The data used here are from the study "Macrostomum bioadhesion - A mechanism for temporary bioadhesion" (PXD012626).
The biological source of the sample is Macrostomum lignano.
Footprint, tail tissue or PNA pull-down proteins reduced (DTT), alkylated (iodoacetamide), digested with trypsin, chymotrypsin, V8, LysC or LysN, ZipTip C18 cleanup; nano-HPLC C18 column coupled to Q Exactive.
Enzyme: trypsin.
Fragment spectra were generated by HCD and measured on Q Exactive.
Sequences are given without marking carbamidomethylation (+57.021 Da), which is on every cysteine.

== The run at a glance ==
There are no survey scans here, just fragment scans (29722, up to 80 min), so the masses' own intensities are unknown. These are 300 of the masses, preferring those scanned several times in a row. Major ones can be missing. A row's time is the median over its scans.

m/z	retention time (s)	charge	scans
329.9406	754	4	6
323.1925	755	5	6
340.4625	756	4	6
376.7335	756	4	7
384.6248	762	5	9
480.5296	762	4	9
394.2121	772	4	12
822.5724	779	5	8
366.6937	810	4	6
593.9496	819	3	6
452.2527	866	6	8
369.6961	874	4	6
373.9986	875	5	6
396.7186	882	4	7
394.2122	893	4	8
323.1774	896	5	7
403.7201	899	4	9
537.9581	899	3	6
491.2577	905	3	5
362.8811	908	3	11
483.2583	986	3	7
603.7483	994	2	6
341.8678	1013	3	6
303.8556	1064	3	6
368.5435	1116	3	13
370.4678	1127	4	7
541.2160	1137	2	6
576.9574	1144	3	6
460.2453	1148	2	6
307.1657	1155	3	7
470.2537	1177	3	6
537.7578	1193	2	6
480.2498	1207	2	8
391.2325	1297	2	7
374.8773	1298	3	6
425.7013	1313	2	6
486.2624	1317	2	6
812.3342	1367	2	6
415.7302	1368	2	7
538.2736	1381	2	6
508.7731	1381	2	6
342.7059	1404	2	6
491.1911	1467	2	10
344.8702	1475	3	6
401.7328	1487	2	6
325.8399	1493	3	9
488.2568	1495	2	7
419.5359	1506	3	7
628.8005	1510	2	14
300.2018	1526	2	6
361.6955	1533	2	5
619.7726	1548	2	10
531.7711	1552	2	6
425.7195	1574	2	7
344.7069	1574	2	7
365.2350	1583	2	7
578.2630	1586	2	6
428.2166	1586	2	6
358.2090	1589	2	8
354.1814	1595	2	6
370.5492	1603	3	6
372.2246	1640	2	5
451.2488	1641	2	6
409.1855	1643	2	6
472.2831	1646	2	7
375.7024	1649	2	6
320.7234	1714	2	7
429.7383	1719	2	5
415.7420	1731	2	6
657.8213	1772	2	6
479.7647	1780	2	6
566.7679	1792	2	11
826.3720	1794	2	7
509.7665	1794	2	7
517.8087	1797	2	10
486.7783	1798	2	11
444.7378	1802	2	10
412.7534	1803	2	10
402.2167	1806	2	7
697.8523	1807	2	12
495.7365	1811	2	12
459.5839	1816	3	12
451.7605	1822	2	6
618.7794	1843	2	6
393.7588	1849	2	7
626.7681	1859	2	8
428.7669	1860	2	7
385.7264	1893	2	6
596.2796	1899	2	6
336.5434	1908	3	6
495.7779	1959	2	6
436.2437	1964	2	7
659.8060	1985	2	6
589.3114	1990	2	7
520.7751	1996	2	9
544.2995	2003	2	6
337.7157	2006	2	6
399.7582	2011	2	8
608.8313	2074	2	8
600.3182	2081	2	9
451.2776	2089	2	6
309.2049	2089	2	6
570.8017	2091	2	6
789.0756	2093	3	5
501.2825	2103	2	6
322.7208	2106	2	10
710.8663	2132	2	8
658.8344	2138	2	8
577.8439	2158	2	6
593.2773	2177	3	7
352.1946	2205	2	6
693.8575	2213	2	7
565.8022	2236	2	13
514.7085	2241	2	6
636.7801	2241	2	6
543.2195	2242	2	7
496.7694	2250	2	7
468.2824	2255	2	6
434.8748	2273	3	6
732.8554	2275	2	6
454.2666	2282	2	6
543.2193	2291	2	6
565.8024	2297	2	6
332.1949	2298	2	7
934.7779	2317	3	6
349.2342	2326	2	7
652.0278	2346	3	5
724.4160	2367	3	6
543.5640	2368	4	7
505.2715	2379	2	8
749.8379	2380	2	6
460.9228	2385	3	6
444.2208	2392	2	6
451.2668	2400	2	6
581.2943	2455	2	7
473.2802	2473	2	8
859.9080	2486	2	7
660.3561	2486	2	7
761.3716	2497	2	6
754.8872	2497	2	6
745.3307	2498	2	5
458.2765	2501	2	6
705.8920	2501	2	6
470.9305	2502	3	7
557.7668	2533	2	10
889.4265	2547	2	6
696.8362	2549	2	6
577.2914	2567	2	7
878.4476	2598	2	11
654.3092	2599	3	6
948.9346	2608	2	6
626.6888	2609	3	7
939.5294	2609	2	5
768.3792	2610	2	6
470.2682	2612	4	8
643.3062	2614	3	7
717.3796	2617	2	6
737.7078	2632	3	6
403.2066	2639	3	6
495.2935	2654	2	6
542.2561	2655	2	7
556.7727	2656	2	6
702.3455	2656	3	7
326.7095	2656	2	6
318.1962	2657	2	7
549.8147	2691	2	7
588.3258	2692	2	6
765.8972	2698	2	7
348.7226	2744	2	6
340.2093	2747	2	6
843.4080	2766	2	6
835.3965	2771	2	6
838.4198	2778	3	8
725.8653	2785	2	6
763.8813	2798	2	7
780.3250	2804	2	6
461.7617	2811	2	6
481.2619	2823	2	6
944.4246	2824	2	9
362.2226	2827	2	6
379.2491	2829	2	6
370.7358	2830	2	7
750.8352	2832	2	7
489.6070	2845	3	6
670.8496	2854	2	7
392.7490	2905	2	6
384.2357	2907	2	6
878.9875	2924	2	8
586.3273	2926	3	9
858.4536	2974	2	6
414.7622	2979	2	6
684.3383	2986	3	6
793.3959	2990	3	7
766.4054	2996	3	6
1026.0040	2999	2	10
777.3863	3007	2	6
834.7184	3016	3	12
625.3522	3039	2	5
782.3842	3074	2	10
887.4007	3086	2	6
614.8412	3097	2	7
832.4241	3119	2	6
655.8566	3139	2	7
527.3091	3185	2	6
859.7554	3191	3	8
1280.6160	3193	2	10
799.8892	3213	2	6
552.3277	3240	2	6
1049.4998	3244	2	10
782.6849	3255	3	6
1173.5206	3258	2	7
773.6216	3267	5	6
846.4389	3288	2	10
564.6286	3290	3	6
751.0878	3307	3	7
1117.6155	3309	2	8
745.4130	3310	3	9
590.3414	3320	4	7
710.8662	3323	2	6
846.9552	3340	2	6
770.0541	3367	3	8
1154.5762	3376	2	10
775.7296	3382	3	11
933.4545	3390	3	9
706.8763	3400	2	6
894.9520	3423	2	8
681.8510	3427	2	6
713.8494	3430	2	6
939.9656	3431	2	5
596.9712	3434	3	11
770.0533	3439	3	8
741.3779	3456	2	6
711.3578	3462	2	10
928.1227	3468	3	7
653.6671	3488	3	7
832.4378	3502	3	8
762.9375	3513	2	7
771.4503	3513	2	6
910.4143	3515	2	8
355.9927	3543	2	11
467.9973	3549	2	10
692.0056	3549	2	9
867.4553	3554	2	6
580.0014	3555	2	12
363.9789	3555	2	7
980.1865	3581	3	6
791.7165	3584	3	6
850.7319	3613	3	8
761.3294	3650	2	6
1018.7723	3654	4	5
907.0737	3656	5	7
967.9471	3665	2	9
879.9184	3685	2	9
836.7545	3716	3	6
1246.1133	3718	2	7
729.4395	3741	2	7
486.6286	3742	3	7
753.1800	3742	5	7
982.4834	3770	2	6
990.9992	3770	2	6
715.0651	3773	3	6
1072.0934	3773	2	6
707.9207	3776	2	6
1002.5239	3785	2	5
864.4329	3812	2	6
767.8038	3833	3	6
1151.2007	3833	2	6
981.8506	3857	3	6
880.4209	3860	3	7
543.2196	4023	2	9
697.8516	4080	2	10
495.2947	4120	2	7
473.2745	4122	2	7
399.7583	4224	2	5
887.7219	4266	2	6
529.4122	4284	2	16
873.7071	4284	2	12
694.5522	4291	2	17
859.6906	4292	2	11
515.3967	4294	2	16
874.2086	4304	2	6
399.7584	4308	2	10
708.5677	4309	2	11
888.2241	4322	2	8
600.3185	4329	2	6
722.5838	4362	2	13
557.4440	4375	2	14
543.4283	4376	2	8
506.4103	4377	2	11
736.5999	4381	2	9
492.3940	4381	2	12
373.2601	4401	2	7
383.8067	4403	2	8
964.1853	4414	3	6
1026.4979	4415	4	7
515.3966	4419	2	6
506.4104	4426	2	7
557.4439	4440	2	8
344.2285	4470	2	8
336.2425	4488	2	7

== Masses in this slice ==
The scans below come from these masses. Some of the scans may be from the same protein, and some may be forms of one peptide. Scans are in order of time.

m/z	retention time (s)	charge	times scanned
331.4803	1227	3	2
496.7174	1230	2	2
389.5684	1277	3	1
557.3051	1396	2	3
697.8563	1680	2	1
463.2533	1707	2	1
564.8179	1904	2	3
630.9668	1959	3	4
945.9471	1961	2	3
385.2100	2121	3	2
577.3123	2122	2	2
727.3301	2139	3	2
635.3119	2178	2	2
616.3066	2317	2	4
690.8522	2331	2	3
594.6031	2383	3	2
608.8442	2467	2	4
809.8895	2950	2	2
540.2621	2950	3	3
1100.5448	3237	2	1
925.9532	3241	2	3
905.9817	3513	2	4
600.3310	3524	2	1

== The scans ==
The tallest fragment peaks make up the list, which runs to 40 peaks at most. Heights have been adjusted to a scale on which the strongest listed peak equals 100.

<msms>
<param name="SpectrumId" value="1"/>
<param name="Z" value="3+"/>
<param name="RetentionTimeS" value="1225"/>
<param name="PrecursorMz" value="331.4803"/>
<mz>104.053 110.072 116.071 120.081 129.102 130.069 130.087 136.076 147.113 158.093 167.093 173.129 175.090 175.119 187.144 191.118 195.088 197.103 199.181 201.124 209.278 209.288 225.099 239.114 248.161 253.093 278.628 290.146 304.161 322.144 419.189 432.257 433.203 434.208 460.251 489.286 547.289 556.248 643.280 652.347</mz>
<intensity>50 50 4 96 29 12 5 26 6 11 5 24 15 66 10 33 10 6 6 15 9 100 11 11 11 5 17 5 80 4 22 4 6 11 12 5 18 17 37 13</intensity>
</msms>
Likeliest peptide: MAFSHDER (99%)
Marked peaks:
- imm(M), 104.053
- imm(H), 110.072
- imm(F), 120.081
- y1-NH3, 158.093
- a2, 175.090
- y1, 175.119
- int SH-CO, 197.103
- int SH, 225.099
- int HD, 253.093
- y4^2, 278.628
- y2, 304.161
- y5^2, 322.144
- y3, 419.189
- y4, 556.248
- y5, 643.280

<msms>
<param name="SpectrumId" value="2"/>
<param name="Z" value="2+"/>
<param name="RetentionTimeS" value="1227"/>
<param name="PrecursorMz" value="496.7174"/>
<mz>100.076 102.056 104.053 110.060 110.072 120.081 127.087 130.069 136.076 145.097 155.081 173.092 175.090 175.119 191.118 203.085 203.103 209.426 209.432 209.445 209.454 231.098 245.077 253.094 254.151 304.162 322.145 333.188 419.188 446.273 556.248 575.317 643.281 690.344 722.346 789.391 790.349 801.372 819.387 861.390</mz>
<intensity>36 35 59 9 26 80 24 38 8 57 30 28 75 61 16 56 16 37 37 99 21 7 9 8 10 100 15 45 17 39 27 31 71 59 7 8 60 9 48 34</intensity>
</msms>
The same neutral mass as scan 1, at another charge and at about the same time. Shared peaks include scan 1's y1, y2, y3, y4, y5 and y5^2.
Likeliest peptide: MAFSHDER (99%)
Marked peaks:
- imm(E), 102.056
- imm(M), 104.053
- imm(H), 110.072
- imm(F), 120.081
- a2, 175.090
- y1, 175.119
- b2, 203.085
- int DE, 245.077
- int HD, 253.094
- y2, 304.162
- y5^2, 322.145
- y3, 419.188
- y4, 556.248
- y5, 643.281
- y6, 790.349
- y7, 861.390
Likely co-fragmented peptide: ATEDEISAR [z=2] - b2 173.092, y3 333.188, y4 446.273, y5 575.317, y6 690.344, y7 819.387

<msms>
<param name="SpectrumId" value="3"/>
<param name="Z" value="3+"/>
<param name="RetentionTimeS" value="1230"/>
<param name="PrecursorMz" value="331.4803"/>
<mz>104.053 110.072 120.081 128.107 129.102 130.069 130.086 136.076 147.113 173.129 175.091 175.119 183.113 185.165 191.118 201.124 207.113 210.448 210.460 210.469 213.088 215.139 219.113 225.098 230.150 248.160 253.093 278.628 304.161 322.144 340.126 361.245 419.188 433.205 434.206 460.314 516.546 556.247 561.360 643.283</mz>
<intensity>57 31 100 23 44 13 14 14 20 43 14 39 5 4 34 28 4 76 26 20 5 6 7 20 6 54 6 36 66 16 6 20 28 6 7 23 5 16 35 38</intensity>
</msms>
The same precursor as scan 1 and at about the same time. Recurring here: scan 1's y1, y2, y3, y4, y4^2, y5 and y5^2.
Likeliest peptide: MAFSHDER (99%)
Marked peaks:
- imm(M), 104.053
- imm(H), 110.072
- imm(F), 120.081
- a2, 175.091
- y1, 175.119
- int AF-CO, 191.118
- int AF, 219.113
- int SH, 225.098
- int HD, 253.093
- y4^2, 278.628
- y2, 304.161
- y5^2, 322.144
- int SHD, 340.126
- y3, 419.188
- y4, 556.247
- y5, 643.283

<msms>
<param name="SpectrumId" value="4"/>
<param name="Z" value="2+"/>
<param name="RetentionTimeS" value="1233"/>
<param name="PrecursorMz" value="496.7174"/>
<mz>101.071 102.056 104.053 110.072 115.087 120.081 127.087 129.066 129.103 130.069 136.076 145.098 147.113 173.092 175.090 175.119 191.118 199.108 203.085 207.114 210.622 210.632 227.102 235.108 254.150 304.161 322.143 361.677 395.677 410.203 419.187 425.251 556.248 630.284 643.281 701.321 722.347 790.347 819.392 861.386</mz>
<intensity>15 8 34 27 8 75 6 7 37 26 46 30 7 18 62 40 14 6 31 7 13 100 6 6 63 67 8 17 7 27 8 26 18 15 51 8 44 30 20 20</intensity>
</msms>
Same precursor as scan 2 and at about the same time. Recurring here: scan 2's y1, y2, y3, y4, y5, y5^2, y6 and y7.
Likeliest peptide: MAFSHDER (99%)
Marked peaks:
- imm(E), 102.056
- imm(M), 104.053
- imm(H), 110.072
- imm(F), 120.081
- a2, 175.090
- y1, 175.119
- b2, 203.085
- int FS-CO, 207.114
- int FS, 235.108
- y2, 304.161
- y5^2, 322.143
- y6^2, 395.677
- y3, 419.187
- y4, 556.248
- y5, 643.281
- y6, 790.347
- y7, 861.386

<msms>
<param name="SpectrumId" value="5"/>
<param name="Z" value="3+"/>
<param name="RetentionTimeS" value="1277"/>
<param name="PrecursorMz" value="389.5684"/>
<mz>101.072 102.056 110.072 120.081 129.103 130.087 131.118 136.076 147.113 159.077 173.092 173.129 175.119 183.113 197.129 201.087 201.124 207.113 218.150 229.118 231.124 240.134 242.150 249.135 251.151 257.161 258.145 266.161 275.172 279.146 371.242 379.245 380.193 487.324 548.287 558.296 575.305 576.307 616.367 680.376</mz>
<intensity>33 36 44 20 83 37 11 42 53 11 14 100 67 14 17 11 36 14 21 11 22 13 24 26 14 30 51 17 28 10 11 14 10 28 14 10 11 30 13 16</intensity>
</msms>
Likeliest peptide: KHLTAEVLQK (99%)
Marked peaks:
- imm(Q), 101.072
- imm(E), 102.056
- imm(H), 110.072
- y1-H2O, 129.103
- y1-NH3, 130.087
- y1, 147.113
- b2-NH3, 249.135
- y2-H2O, 257.161
- y2-NH3, 258.145
- b2, 266.161
- y2, 275.172
- b3, 379.245
- y4, 487.324
- y5, 616.367
- b6, 680.376

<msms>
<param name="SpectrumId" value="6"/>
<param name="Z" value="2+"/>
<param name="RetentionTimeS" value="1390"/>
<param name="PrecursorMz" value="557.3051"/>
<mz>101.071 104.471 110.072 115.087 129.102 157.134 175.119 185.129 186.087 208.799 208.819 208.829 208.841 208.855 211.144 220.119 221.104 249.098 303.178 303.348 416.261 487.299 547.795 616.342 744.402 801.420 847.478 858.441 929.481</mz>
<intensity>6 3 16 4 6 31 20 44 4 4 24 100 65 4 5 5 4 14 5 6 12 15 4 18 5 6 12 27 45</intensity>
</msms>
Likeliest peptide: LAAGGQEALQR (99%)
Marked peaks:
- imm(Q), 101.071
- a2, 157.134
- y1, 175.119
- b2, 185.129
- int GQ, 186.087
- y2, 303.178
- y3, 416.261
- y4, 487.299
- y5, 616.342
- y6, 744.402
- y7, 801.420
- y8, 858.441
- y9, 929.481

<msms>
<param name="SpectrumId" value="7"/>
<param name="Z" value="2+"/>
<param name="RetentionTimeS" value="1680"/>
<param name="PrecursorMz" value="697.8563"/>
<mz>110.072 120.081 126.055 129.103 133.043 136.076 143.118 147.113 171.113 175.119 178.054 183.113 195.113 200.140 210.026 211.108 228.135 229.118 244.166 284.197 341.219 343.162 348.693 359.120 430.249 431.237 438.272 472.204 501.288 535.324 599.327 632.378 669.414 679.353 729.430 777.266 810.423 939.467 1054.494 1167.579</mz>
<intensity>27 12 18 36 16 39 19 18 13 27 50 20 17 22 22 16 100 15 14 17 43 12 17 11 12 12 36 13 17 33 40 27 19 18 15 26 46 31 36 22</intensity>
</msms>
Likeliest peptide: INLDENPPAGAQR (99%)
Marked peaks:
- y1, 175.119
- int PP, 195.113
- a2, 200.140
- b2-NH3, 211.108
- b2, 228.135
- int LD, 229.118
- b3, 341.219
- int NLD, 343.162
- y7^2, 348.693
- int DEN, 359.120
- y4, 431.237
- int NLDE, 472.204
- y6, 599.327
- y7-NH3, 679.353
- y8, 810.423
- y9, 939.467
- y10, 1054.494
- y11, 1167.579

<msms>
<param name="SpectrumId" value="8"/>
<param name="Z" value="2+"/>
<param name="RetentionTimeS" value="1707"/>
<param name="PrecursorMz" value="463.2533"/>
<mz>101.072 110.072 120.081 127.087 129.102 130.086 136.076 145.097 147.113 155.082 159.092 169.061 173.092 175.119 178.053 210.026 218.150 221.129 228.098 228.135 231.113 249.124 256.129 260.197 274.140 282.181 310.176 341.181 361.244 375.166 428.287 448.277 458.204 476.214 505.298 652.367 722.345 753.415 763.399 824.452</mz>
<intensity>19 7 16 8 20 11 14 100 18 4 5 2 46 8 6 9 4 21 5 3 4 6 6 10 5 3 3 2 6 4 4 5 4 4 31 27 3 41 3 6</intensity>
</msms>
Likeliest peptide: TATFGSTLK (99%)
Marked peaks:
- imm(F), 120.081
- y1-H2O, 129.102
- y1-NH3, 130.086
- a2, 145.097
- y1, 147.113
- b2-H2O, 155.082
- b2, 173.092
- int TF-CO, 221.129
- int TF-H2O, 231.113
- int TF, 249.124
- b3-H2O, 256.129
- y2, 260.197
- b3, 274.140
- y3, 361.244
- y4, 448.277
- y5, 505.298
- y6, 652.367
- y7, 753.415
- y8, 824.452

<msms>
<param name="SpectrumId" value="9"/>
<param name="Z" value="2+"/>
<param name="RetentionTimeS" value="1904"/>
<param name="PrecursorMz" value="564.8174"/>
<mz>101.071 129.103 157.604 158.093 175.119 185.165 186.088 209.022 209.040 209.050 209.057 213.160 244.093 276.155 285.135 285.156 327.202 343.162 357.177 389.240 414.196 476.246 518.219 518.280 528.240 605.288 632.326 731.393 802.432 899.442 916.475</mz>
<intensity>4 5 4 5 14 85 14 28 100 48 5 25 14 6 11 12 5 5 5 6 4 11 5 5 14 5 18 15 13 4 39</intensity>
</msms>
Likeliest peptide: LVNAVNEIEK (99%)
Marked peaks:
- y1-H2O, 129.103
- int NA-CO, 158.093
- a2, 185.165
- int NA, 186.088
- b2, 213.160
- int NE, 244.093
- y2, 276.155
- int VNA, 285.156
- b3, 327.202
- int VNE, 343.162
- int NEI, 357.177
- y3, 389.240
- int AVNE, 414.196
- y4, 518.280
- y5, 632.326
- y6, 731.393
- y7, 802.432
- y8-NH3, 899.442
- y8, 916.475

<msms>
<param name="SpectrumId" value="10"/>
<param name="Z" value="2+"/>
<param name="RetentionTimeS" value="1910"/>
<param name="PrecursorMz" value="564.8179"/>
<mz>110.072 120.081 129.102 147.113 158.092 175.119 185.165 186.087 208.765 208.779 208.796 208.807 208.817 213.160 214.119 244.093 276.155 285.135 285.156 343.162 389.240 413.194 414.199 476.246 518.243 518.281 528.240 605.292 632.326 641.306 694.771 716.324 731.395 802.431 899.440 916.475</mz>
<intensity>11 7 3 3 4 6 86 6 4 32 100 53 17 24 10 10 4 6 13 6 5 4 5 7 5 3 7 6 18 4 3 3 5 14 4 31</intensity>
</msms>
Same precursor as scan 9 and at about the same time. Recurring here: that scan's b2, y2, y3, y4, y5, y6, y7 and y8.
Likeliest peptide: LVNAVNEIEK (99%)
Marked peaks:
- y1-H2O, 129.102
- y1, 147.113
- a2, 185.165
- b2, 213.160
- y2, 276.155
- int VNA, 285.156
- int VNE, 343.162
- y3, 389.240
- int AVNE, 414.199
- y4, 518.281
- y5, 632.326
- y6, 731.395
- y7, 802.431
- y8-NH3, 899.440
- y8, 916.475

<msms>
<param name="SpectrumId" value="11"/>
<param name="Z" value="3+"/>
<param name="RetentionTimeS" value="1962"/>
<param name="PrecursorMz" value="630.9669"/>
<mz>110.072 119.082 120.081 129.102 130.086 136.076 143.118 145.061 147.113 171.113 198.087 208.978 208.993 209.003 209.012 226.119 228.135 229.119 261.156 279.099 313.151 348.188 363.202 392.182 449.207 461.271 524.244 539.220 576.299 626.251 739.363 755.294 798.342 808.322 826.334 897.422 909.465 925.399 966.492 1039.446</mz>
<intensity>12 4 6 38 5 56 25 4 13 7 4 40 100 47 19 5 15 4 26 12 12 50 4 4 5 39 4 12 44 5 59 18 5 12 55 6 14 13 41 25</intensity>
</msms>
Likeliest peptide: GSAGEHSEAVGGLYDISNK (99%)
Marked peaks:
- imm(H), 110.072
- y1-H2O, 129.102
- y1-NH3, 130.086
- imm(Y), 136.076
- int AV-CO, 143.118
- b2, 145.061
- y1, 147.113
- int AV, 171.113
- b3-H2O, 198.087
- int AVG, 228.135
- int DI, 229.119
- y2, 261.156
- int YD, 279.099
- y3, 348.188
- int LYD, 392.182
- int GLYD, 449.207
- y4, 461.271
- b6, 539.220
- y5, 576.299
- b7, 626.251
- y6, 739.363
- b8, 755.294
- a9, 798.342
- b9-H2O, 808.322
- b9, 826.334
- y8, 909.465
- b10, 925.399
- y9, 966.492
- b12, 1039.446

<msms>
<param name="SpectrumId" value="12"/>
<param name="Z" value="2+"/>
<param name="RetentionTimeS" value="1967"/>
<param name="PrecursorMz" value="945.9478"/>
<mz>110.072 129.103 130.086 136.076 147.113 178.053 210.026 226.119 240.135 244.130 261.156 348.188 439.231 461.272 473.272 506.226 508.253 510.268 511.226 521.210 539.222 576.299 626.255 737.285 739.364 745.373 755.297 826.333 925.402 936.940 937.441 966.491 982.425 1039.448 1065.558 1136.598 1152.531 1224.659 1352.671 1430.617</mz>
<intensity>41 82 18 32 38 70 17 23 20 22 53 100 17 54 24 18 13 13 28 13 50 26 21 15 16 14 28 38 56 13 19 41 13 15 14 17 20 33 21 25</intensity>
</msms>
Same neutral mass as scan 11, at another charge and at about the same time. Shared peaks include scan 11's b12, y1, y2, y3, y4, y5, y6 and y9.
Likeliest peptide: GSAGEHSEAVGGLYDISNK (99%)
Marked peaks:
- imm(H), 110.072
- y1-H2O, 129.103
- y1-NH3, 130.086
- imm(Y), 136.076
- y1, 147.113
- y2-NH3, 244.130
- y2, 261.156
- y3, 348.188
- y4, 461.272
- b12-H2O^2, 511.226
- b6-H2O, 521.210
- b6, 539.222
- y5, 576.299
- b7, 626.255
- b8-H2O, 737.285
- y6, 739.364
- y14^2, 745.373
- b8, 755.297
- b9, 826.333
- b10, 925.402
- parent-H2O^2, 936.940
- parent-NH3^2, 937.441
- y9, 966.491
- b11, 982.425
- b12, 1039.448
- y10, 1065.558
- y11, 1136.598
- b13, 1152.531
- y13, 1352.671
- b15, 1430.617

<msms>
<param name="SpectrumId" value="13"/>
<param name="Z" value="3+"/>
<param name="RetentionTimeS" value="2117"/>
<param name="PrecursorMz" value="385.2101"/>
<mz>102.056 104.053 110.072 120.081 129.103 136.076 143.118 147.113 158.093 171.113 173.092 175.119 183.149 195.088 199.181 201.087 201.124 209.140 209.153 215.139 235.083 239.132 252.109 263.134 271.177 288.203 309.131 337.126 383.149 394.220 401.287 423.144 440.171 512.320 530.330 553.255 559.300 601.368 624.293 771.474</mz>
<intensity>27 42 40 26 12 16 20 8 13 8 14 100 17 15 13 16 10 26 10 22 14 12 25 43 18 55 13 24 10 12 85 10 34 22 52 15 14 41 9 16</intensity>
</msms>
Likeliest peptide: MNHGIAELIR (99%)
Marked peaks:
- imm(E), 102.056
- imm(M), 104.053
- imm(H), 110.072
- int GI-CO, 143.118
- y1-NH3, 158.093
- int GI, 171.113
- int AE-CO, 173.092
- y1, 175.119
- int HG, 195.088
- int AE, 201.087
- int NH, 252.109
- y2-NH3, 271.177
- y2, 288.203
- int NHG, 309.131
- b3, 383.149
- y3, 401.287
- b4-NH3, 423.144
- b4, 440.171
- y4-H2O, 512.320
- y4, 530.330
- b5, 553.255
- y5, 601.368
- b6, 624.293
- y7, 771.474

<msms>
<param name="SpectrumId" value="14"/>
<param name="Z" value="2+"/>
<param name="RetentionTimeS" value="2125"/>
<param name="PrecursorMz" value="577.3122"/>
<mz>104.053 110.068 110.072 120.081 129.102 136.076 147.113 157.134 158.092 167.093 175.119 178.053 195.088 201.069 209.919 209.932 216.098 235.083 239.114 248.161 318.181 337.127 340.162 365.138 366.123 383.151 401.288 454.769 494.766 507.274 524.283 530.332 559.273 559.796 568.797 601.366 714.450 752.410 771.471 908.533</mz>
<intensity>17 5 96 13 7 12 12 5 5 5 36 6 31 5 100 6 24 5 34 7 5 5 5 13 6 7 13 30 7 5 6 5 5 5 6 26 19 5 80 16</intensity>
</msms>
Same neutral mass as scan 13, at another charge and at about the same time. The peaks in common include scan 13's b3, y1, y3, y4, y5 and y7.
Likeliest peptide: MNHGIAELIR (99%)
Marked peaks:
- imm(M), 104.053
- imm(H), 110.072
- y1-NH3, 158.092
- int HG-CO, 167.093
- y1, 175.119
- int HG, 195.088
- b3-H2O, 365.138
- b3-NH3, 366.123
- b3, 383.151
- y3, 401.288
- y8^2, 454.769
- y4, 530.332
- parent-NH3^2, 568.797
- y5, 601.366
- y6, 714.450
- y7, 771.471
- y8, 908.533

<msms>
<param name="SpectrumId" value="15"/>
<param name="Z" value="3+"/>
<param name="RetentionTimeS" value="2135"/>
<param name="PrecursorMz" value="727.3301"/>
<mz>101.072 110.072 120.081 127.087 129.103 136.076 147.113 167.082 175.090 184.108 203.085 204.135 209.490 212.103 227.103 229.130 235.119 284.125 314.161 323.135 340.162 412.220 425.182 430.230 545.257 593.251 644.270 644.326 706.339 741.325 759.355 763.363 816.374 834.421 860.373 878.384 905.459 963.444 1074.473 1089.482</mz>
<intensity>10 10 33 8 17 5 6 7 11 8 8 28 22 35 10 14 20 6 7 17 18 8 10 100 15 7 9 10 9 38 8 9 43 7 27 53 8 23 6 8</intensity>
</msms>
Likeliest peptide: HPPCTLGDPNQFGDVDPEGK (99%)
Marked peaks:
- imm(Q), 101.072
- imm(H), 110.072
- imm(F), 120.081
- y1-H2O, 129.103
- y1, 147.113
- int PN-CO, 184.108
- y2, 204.135
- int PN, 212.103
- int PE, 227.103
- b2, 235.119
- int PEG, 284.125
- b3-H2O, 314.161
- int PNQ, 340.162
- y4-H2O, 412.220
- y4, 430.230
- y5, 545.257
- b5, 593.251
- int PCTLGD, 644.270
- y6, 644.326
- b6, 706.339
- y7, 759.355
- b7, 763.363
- y8, 816.374
- b8-H2O, 860.373
- b8, 878.384
- y9, 963.444
- y10-NH3, 1074.473
- b10, 1089.482

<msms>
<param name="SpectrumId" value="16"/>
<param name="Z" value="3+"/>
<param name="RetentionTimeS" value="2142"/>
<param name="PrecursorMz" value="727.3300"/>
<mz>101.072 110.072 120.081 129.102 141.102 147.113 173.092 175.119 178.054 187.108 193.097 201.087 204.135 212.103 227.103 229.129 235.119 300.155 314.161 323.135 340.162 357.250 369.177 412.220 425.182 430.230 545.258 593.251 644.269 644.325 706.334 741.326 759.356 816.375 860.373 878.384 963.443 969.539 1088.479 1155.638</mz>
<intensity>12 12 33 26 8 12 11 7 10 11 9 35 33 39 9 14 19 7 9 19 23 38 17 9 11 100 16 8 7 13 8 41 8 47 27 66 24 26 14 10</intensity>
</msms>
The same precursor as scan 15 and at about the same time. Shared peaks include scan 15's y1, y2, y4, y5, y6, y7, y8 and y9.
Likeliest peptide: HPPCTLGDPNQFGDVDPEGK (99%)
Marked peaks:
- imm(Q), 101.072
- imm(H), 110.072
- imm(F), 120.081
- y1-H2O, 129.102
- y1, 147.113
- y2-NH3, 187.108
- y2, 204.135
- int PN, 212.103
- int PE, 227.103
- b2, 235.119
- b3-H2O, 314.161
- int PNQ, 340.162
- y4-H2O, 412.220
- y4, 430.230
- y5, 545.258
- b5, 593.251
- int PCTLGD, 644.269
- y6, 644.325
- b6, 706.334
- y7, 759.356
- y8, 816.375
- b8-H2O, 860.373
- b8, 878.384
- y9, 963.443
Likely co-fragmented peptide: AEVSVGQANEIPLK [z=2] - b2 201.087, b3 300.155, y3 357.250, y9 969.539, y11 1155.638

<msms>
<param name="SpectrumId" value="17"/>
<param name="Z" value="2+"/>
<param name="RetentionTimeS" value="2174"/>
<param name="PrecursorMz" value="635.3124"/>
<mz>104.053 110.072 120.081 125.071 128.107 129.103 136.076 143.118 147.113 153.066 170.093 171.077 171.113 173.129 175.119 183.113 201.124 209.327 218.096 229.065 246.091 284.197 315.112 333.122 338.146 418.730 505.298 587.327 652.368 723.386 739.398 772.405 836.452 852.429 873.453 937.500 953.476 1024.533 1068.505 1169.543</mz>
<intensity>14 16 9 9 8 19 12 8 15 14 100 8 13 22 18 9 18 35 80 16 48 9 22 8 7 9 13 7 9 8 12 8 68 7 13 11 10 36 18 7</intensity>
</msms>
Likeliest peptide: NMSTPSFGSTLK (99%)
Marked peaks:
- imm(M), 104.053
- imm(F), 120.081
- y1-H2O, 129.103
- y1, 147.113
- a2, 218.096
- b2-NH3, 229.065
- b2, 246.091
- b3-H2O, 315.112
- b3, 333.122
- y8^2, 418.730
- y5, 505.298
- y6, 652.368
- y7, 739.398
- y8, 836.452
- y9, 937.500
- y10, 1024.533

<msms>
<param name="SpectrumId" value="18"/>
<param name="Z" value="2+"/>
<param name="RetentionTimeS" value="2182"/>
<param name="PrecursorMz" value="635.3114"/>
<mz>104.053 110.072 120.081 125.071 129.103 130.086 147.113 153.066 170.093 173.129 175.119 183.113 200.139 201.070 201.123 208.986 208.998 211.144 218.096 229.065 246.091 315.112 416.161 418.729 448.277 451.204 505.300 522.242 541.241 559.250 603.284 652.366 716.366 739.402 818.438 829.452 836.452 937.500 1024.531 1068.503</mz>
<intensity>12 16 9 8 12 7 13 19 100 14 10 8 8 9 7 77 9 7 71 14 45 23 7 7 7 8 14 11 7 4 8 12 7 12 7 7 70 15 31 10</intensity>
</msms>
Same precursor as scan 17 and at about the same time. Shared peaks include that scan's y1, y5, y6, y7, y8, y8^2, y9 and y10.
Likeliest peptide: NMSTPSFGSTLK (99%)
Marked peaks:
- imm(M), 104.053
- imm(F), 120.081
- y1-H2O, 129.103
- y1-NH3, 130.086
- y1, 147.113
- a2, 218.096
- b2-NH3, 229.065
- b2, 246.091
- b3-H2O, 315.112
- b4-H2O, 416.161
- y8^2, 418.729
- y4, 448.277
- y5, 505.300
- y6, 652.366
- y7, 739.402
- y8-H2O, 818.438
- y8, 836.452
- y9, 937.500
- y10, 1024.531

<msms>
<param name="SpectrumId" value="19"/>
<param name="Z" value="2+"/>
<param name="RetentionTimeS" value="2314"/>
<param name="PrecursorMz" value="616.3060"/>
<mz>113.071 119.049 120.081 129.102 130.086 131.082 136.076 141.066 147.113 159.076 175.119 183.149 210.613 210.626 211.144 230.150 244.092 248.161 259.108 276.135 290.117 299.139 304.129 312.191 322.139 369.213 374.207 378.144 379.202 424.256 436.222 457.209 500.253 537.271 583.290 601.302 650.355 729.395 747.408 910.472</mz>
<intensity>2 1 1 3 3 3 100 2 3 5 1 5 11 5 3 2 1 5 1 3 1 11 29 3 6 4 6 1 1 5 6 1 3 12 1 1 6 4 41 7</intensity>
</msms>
Likeliest peptide: GTYYPLTGMTK (99%)
Marked peaks:
- y1-H2O, 129.102
- y1-NH3, 130.086
- a2, 131.082
- imm(Y), 136.076
- b2-H2O, 141.066
- y1, 147.113
- b2, 159.076
- int PL-CO, 183.149
- int PL, 211.144
- y2-H2O, 230.150
- y2, 248.161
- int TGM, 290.117
- b3-H2O, 304.129
- int PLT, 312.191
- b3, 322.139
- int PLTG, 369.213
- y7^2, 374.207
- y3, 379.202
- y4, 436.222
- int PLTGM, 500.253
- y5, 537.271
- int PLTGMT, 601.302
- y6, 650.355
- y7-H2O, 729.395
- y7, 747.408
- y8, 910.472

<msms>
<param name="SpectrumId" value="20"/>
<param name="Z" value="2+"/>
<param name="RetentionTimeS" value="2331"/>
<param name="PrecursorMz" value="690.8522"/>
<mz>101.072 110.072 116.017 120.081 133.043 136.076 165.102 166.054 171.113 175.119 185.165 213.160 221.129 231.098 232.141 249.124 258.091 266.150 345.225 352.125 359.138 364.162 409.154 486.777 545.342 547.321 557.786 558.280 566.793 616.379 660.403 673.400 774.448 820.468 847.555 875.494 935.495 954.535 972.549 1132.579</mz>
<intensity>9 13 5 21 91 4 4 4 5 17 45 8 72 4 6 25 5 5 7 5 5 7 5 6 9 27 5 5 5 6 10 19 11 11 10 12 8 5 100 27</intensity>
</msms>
Likeliest peptide: TFCPTNLGTTIR (99%)
Marked peaks:
- imm(F), 120.081
- imm(C(cam)), 133.043
- int LG, 171.113
- y1, 175.119
- a2, 221.129
- b2, 249.124
- int CP, 258.091
- int CPT, 359.138
- b3, 409.154
- y9^2, 486.777
- y5, 547.321
- y10-H2O^2, 557.786
- y10-NH3^2, 558.280
- y10^2, 566.793
- y6, 660.403
- y7, 774.448
- y8, 875.494
- y9-H2O, 954.535
- y9, 972.549
- y10, 1132.579

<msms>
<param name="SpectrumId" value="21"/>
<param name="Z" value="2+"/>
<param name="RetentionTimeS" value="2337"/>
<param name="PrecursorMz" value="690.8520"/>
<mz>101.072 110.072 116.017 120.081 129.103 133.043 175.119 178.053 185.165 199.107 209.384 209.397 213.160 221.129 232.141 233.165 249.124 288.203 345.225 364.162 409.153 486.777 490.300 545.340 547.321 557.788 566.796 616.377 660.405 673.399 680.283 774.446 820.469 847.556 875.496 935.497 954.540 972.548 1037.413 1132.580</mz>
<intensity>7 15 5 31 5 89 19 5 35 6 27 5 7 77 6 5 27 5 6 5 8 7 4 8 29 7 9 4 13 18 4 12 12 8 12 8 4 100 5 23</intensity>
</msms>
Same precursor as scan 20 and at about the same time. Recurring here: that scan's y5, y6, y7, y8, y9, y9^2, y10 and y10^2.
Likeliest peptide: TFCPTNLGTTIR (99%)
Marked peaks:
- imm(F), 120.081
- imm(C(cam)), 133.043
- y1, 175.119
- int PT, 199.107
- a2, 221.129
- b2, 249.124
- y2, 288.203
- b3, 409.153
- y9^2, 486.777
- y4, 490.300
- y5, 547.321
- y10-H2O^2, 557.788
- y10^2, 566.796
- y6, 660.405
- y7, 774.446
- y8, 875.496
- y9-H2O, 954.540
- y9, 972.548
- y10, 1132.580

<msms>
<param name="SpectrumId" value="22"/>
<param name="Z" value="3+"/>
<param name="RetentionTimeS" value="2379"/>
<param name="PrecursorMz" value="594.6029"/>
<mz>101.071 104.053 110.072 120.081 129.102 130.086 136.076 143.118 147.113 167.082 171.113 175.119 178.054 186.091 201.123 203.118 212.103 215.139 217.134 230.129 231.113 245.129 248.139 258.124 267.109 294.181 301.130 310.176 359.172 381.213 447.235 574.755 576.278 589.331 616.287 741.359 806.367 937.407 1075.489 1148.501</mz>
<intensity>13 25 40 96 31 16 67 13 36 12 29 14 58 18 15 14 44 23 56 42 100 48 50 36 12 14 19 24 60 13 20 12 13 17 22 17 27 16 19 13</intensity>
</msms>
Likeliest peptide: QFPFNPNMTEEHYK (99%)
Marked peaks:
- a1, 101.071
- imm(M), 104.053
- imm(H), 110.072
- imm(F), 120.081
- y1-H2O, 129.102
- y1-NH3, 130.086
- imm(Y), 136.076
- y1, 147.113
- int NP, 212.103
- int FP-CO, 217.134
- int FP, 245.129
- a2, 248.139
- b2-H2O, 258.124
- int EH, 267.109
- int HY, 301.130
- y2, 310.176
- int PFN, 359.172
- y3, 447.235
- y9^2, 574.755
- y4, 576.278
- b5-H2O, 616.287
- y6, 806.367
- y7, 937.407
- y9, 1148.501

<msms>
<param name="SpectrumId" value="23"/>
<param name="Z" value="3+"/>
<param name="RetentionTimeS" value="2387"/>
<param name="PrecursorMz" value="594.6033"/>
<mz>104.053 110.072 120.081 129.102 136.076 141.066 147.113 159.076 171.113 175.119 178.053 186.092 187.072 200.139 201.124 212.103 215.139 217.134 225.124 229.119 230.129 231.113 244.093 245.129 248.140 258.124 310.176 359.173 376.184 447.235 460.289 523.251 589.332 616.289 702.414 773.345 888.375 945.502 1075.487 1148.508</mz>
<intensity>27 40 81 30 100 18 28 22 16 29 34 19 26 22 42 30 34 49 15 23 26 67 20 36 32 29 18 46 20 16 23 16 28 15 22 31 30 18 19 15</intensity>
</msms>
The same precursor as scan 22 and at about the same time. The peaks in common include scan 22's y1, y2, y3 and y9.
Likeliest peptide: QFPFNPNMTEEHYK (90%)
Marked peaks:
- imm(M), 104.053
- imm(H), 110.072
- imm(F), 120.081
- y1-H2O, 129.102
- imm(Y), 136.076
- y1, 147.113
- a2, 248.140
- b2-H2O, 258.124
- y2, 310.176
- int PFN, 359.173
- y3, 447.235
- b5-H2O, 616.289
- y9, 1148.508

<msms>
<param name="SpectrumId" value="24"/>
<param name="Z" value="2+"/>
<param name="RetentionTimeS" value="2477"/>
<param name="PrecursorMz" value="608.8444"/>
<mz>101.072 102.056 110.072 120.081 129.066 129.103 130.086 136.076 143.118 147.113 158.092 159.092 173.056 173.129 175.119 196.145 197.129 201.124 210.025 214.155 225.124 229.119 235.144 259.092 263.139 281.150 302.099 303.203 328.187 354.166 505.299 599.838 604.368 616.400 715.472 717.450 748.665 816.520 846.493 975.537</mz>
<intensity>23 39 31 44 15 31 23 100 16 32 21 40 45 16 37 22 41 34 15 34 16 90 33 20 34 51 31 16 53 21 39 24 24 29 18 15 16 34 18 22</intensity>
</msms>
Likeliest peptide: QLEELVSGTLK (99%)
Marked peaks:
- a1, 101.072
- imm(E), 102.056
- y1-H2O, 129.103
- y1-NH3, 130.086
- y1, 147.113
- a2, 214.155
- b2-NH3, 225.124
- b3-NH3, 354.166
- y5, 505.299
- parent-H2O^2, 599.838
- y6, 604.368
- y7, 717.450
- y8, 846.493
- y9, 975.537

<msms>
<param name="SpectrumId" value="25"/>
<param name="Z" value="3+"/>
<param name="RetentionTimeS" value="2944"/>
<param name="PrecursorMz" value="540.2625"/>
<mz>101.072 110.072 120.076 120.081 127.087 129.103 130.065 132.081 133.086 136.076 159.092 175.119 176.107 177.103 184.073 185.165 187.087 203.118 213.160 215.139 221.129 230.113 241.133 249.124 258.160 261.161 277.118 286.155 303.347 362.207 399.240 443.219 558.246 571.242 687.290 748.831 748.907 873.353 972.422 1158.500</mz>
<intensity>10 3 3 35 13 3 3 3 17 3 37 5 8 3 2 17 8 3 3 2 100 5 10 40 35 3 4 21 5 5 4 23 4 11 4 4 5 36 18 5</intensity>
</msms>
Likeliest peptide: TFLVWVGEEDHMR (99%)
Marked peaks:
- imm(H), 110.072
- imm(F), 120.081
- imm(W), 159.092
- y1, 175.119
- int LV-CO, 185.165
- int LV, 213.160
- a2, 221.129
- b2, 249.124
- int VW-CO, 258.160
- int FL, 261.161
- int VW, 286.155
- b3, 362.207
- int LVW, 399.240
- y3, 443.219
- y4, 558.246
- y9-NH3^2, 571.242
- y5, 687.290
- y7, 873.353
- y8, 972.422
- y9, 1158.500

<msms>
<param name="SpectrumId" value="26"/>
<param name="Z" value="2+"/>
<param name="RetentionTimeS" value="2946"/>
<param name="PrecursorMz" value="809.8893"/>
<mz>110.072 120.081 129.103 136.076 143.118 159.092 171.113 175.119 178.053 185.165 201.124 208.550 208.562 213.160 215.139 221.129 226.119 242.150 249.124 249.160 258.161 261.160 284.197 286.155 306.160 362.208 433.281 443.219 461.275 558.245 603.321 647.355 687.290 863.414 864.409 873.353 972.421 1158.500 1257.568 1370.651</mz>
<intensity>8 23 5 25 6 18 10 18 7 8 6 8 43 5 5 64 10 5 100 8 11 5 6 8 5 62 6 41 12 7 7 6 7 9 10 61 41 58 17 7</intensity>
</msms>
Same neutral mass as scan 25, in a different charge state and at about the same time. Recurring here: scan 25's b3, y1, y3, y4, y5, y7, y8 and y9.
Likeliest peptide: TFLVWVGEEDHMR (99%)
Marked peaks:
- imm(H), 110.072
- imm(F), 120.081
- imm(W), 159.092
- y1, 175.119
- int LV-CO, 185.165
- int LV, 213.160
- a2, 221.129
- b2, 249.124
- int VW-CO, 258.161
- int FL, 261.160
- int VW, 286.155
- y2, 306.160
- b3, 362.208
- a4, 433.281
- y3, 443.219
- b4, 461.275
- y4, 558.245
- b5, 647.355
- y5, 687.290
- y7, 873.353
- y8, 972.421
- y9, 1158.500
- y10, 1257.568
- y11, 1370.651

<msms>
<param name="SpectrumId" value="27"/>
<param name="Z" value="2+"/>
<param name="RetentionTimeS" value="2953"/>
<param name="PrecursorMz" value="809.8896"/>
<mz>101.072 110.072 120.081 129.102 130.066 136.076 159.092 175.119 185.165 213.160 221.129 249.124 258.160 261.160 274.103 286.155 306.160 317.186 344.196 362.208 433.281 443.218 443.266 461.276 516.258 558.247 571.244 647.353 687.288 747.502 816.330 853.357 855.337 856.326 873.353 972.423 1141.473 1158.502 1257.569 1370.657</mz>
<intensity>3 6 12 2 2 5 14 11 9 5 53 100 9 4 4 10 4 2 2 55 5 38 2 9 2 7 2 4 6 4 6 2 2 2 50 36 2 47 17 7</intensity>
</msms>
Same precursor as scan 26 and at about the same time. The peaks in common include scan 26's y3, y4, y5, y7, y8, y9, y10 and y11.
Likeliest peptide: TFLVWVGEEDHMR (99%)
Marked peaks:
- imm(H), 110.072
- imm(F), 120.081
- imm(W), 159.092
- y1, 175.119
- int LV-CO, 185.165
- int LV, 213.160
- a2, 221.129
- b2, 249.124
- int VW-CO, 258.160
- int FL, 261.160
- int VW, 286.155
- y2, 306.160
- b3-H2O, 344.196
- b3, 362.208
- a4, 433.281
- y3, 443.218
- b4-H2O, 443.266
- b4, 461.276
- y4, 558.247
- y9-NH3^2, 571.244
- b5, 647.353
- y5, 687.288
- y6, 816.330
- y7-H2O, 855.337
- y7-NH3, 856.326
- y7, 873.353
- y8, 972.423
- y9-NH3, 1141.473
- y9, 1158.502
- y10, 1257.569
- y11, 1370.657

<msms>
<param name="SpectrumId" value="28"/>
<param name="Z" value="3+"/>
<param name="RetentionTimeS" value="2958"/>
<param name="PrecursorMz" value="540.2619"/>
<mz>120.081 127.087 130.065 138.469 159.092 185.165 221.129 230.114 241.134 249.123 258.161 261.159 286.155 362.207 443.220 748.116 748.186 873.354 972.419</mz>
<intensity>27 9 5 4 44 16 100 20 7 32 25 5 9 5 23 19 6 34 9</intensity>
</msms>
The same neutral mass as scan 26, in a different charge state and at about the same time. Recurring here: that scan's b2, b3, y3, y7 and y8.
Likeliest peptide: TFLVWVGEEDHMR (90%)
Marked peaks:
- imm(F), 120.081
- imm(W), 159.092
- a2, 221.129
- b2, 249.123
- int VW-CO, 258.161
- int FL, 261.159
- int VW, 286.155
- b3, 362.207
- y3, 443.220
- y7, 873.354
- y8, 972.419

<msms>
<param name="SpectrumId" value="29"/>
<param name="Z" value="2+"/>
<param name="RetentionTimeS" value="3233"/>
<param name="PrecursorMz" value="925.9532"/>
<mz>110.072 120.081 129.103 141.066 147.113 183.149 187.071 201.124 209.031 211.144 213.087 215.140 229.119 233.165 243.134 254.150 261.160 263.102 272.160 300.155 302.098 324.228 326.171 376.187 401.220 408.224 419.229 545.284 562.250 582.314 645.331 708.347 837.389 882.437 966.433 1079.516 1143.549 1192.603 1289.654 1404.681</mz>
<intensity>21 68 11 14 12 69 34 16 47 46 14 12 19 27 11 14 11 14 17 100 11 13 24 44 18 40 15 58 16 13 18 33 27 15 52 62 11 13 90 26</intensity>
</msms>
Likeliest peptide: ADLFDPIIEEYHGGFK (99%)
Marked peaks:
- imm(H), 110.072
- imm(F), 120.081
- y1-H2O, 129.103
- y1, 147.113
- int PI-CO, 183.149
- b2, 187.071
- int DL-CO, 201.124
- int PI, 211.144
- int DP, 213.087
- int IE-CO, 215.140
- int DL, 229.119
- int LF-CO, 233.165
- int IE, 243.134
- int LF, 261.160
- int FD, 263.102
- a3, 272.160
- b3, 300.155
- int PII, 324.228
- int DPI, 326.171
- int DLF, 376.187
- y4, 408.224
- y5, 545.284
- b5, 562.250
- int PIIEE, 582.314
- y11^2, 645.331
- y6, 708.347
- y7, 837.389
- y8, 966.433
- y9, 1079.516
- b10, 1143.549
- y10, 1192.603
- y11, 1289.654
- y12, 1404.681

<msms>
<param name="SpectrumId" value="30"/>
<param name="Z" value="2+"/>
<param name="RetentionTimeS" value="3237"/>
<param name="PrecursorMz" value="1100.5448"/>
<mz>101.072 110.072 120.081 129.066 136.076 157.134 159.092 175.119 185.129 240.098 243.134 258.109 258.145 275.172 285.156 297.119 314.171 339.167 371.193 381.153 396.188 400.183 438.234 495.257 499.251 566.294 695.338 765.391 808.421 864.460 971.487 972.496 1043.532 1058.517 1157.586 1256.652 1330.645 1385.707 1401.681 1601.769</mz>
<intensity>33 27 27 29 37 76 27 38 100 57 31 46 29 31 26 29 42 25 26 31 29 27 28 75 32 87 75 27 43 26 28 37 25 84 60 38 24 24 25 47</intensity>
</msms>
Likeliest peptide: ALEQGVDTEVVSYIEAGYQK isolated at M+1 (99%)
Marked peaks:
- imm(Q), 101.072
- int AG, 129.066
- imm(Y), 136.076
- a2, 157.134
- b2, 185.129
- int EQ-H2O, 240.098
- int LE, 243.134
- int EQ, 258.109
- y2-NH3, 258.145
- y2, 275.172
- int QGV, 285.156
- b3, 314.171
- int LEQ, 371.193
- int QGVD, 400.183
- y3, 438.234
- y4, 495.257
- b5, 499.251
- y5, 566.294
- y6, 695.338
- y7, 808.421
- y8, 971.487
- y8+i, 972.496
- y9, 1058.517
- y10, 1157.586
- y11, 1256.652
- y12, 1385.707
- y14, 1601.769

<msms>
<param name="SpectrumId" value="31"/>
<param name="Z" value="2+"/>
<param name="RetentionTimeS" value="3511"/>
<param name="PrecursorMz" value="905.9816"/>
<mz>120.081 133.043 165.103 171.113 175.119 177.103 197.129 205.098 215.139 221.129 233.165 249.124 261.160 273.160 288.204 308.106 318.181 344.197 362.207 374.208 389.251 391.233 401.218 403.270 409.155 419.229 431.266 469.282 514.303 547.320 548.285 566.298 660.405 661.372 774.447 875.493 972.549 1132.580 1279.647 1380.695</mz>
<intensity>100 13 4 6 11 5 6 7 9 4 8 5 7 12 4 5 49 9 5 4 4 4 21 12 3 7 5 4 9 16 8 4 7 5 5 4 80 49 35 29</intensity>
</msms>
Compared with scan 20, the neutral mass is about 430.26 Da heavier. Shared peaks include that scan's y1, y5, y6, y7, y8, y9 and y10.
Likeliest peptide: LGFLTFCPTNLGTTIR (99%)
Marked peaks:
- imm(F), 120.081
- imm(C(cam)), 133.043
- b2, 171.113
- y1, 175.119
- int GF-CO, 177.103
- int LT-H2O, 197.129
- int GF, 205.098
- int LT, 215.139
- int TF-CO, 221.129
- int FL-CO, 233.165
- int TF, 249.124
- int FL, 261.160
- y2, 288.204
- int FC, 308.106
- b3, 318.181
- int FLT-H2O, 344.197
- int FLT, 362.207
- y3, 389.251
- a4, 403.270
- int TFC, 409.155
- int GFLT, 419.229
- b4, 431.266
- b5-H2O, 514.303
- y5, 547.320
- y6, 660.405
- b6-H2O, 661.372
- y7, 774.447
- y8, 875.493
- y9, 972.549
- y10, 1132.580
- y11, 1279.647
- y12, 1380.695

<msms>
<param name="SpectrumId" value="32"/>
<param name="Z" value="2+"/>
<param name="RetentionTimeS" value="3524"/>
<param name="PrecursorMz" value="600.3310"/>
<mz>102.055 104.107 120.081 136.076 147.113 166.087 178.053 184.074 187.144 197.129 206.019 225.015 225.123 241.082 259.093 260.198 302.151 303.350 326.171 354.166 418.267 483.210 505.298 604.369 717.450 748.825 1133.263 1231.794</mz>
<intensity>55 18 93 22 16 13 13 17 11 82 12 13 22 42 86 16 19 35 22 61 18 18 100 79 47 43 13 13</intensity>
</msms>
Compared with scan 24, the neutral mass is about 17.03 Da lighter. Recurring here: scan 24's y1, y5, y6 and y7.
Likeliest peptide: (pyro)-QLEELVSGTLK (99%)
Marked peaks:
- imm(E), 102.055
- y1, 147.113
- a2, 197.129
- b2, 225.123
- int EE-H2O, 241.082
- int EE, 259.093
- y2, 260.198
- a3, 326.171
- b3, 354.166
- y4, 418.267
- b4, 483.210
- y5, 505.298
- y6, 604.369
- y7, 717.450

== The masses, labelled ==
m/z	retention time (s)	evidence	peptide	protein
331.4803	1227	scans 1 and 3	MAFSHDER	Arginine kinase (A0A1I8I065)
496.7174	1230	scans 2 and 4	MAFSHDER	Arginine kinase (A0A1I8I065)
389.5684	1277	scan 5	KHLTAEVLQK	Arginine kinase (A0A1I8I065)
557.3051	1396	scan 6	LAAGGQEALQR	Arginine kinase (A0A1I8I065)
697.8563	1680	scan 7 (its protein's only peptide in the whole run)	INLDENPPAGAQR	Prefoldin subunit 4 (A0A267FGC2) (rests on one peptide)
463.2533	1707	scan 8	TATFGSTLK	Arginine kinase (A0A1I8I065)
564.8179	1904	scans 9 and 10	LVNAVNEIEK	Arginine kinase (A0A1I8I065)
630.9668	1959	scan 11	GSAGEHSEAVGGLYDISNK	Arginine kinase (A0A1I8I065)
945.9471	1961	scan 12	GSAGEHSEAVGGLYDISNK	Arginine kinase (A0A1I8I065)
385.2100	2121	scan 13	MNHGIAELIR	Arginine kinase (A0A1I8I065)
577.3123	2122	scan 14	MNHGIAELIR	Arginine kinase (A0A1I8I065)
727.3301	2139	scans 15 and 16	HPPCTLGDPNQFGDVDPEGK	Arginine kinase (A0A1I8I065)
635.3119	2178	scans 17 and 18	NMSTPSFGSTLK	Arginine kinase (A0A1I8I065)
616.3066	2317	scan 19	GTYYPLTGMTK	Arginine kinase (A0A1I8I065)
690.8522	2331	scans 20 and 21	TFCPTNLGTTIR	Arginine kinase (A0A1I8I065)
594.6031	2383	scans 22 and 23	QFPFNPNMTEEHYK	Arginine kinase (A0A1I8I065)
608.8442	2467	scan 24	QLEELVSGTLK	Arginine kinase (A0A1I8I065)
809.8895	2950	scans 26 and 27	TFLVWVGEEDHMR	Arginine kinase (A0A1I8I065)
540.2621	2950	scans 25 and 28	TFLVWVGEEDHMR	Arginine kinase (A0A1I8I065)
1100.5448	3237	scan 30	ALEQGVDTEVVSYIEAGYQK isolated at M+1	Arginine kinase (A0A1I8I065)
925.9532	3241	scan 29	ADLFDPIIEEYHGGFK	Arginine kinase (A0A1I8I065)
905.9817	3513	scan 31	LGFLTFCPTNLGTTIR	Arginine kinase (A0A1I8I065)
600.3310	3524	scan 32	(pyro)-QLEELVSGTLK	Arginine kinase (A0A1I8I065)

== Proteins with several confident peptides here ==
- Scans 1, 2, 3, 4, 5, 6, 8, 9, 10, 11, 12, 13, 14, 15, 16, 17, 18, 19, 20, 21, 22, 23, 24, 25, 26, 27, 28, 29, 30, 31 and 32: 17 peptides of Arginine kinase (A0A1I8I065). These scans cover residues 39-48, 54-62, 90-105, 110-129, 144-168, 176-186, 228-240, 257-266, 268-291, 301-311, 322-340, 354-363, 367-386 and 411-422 of its 2169 residues.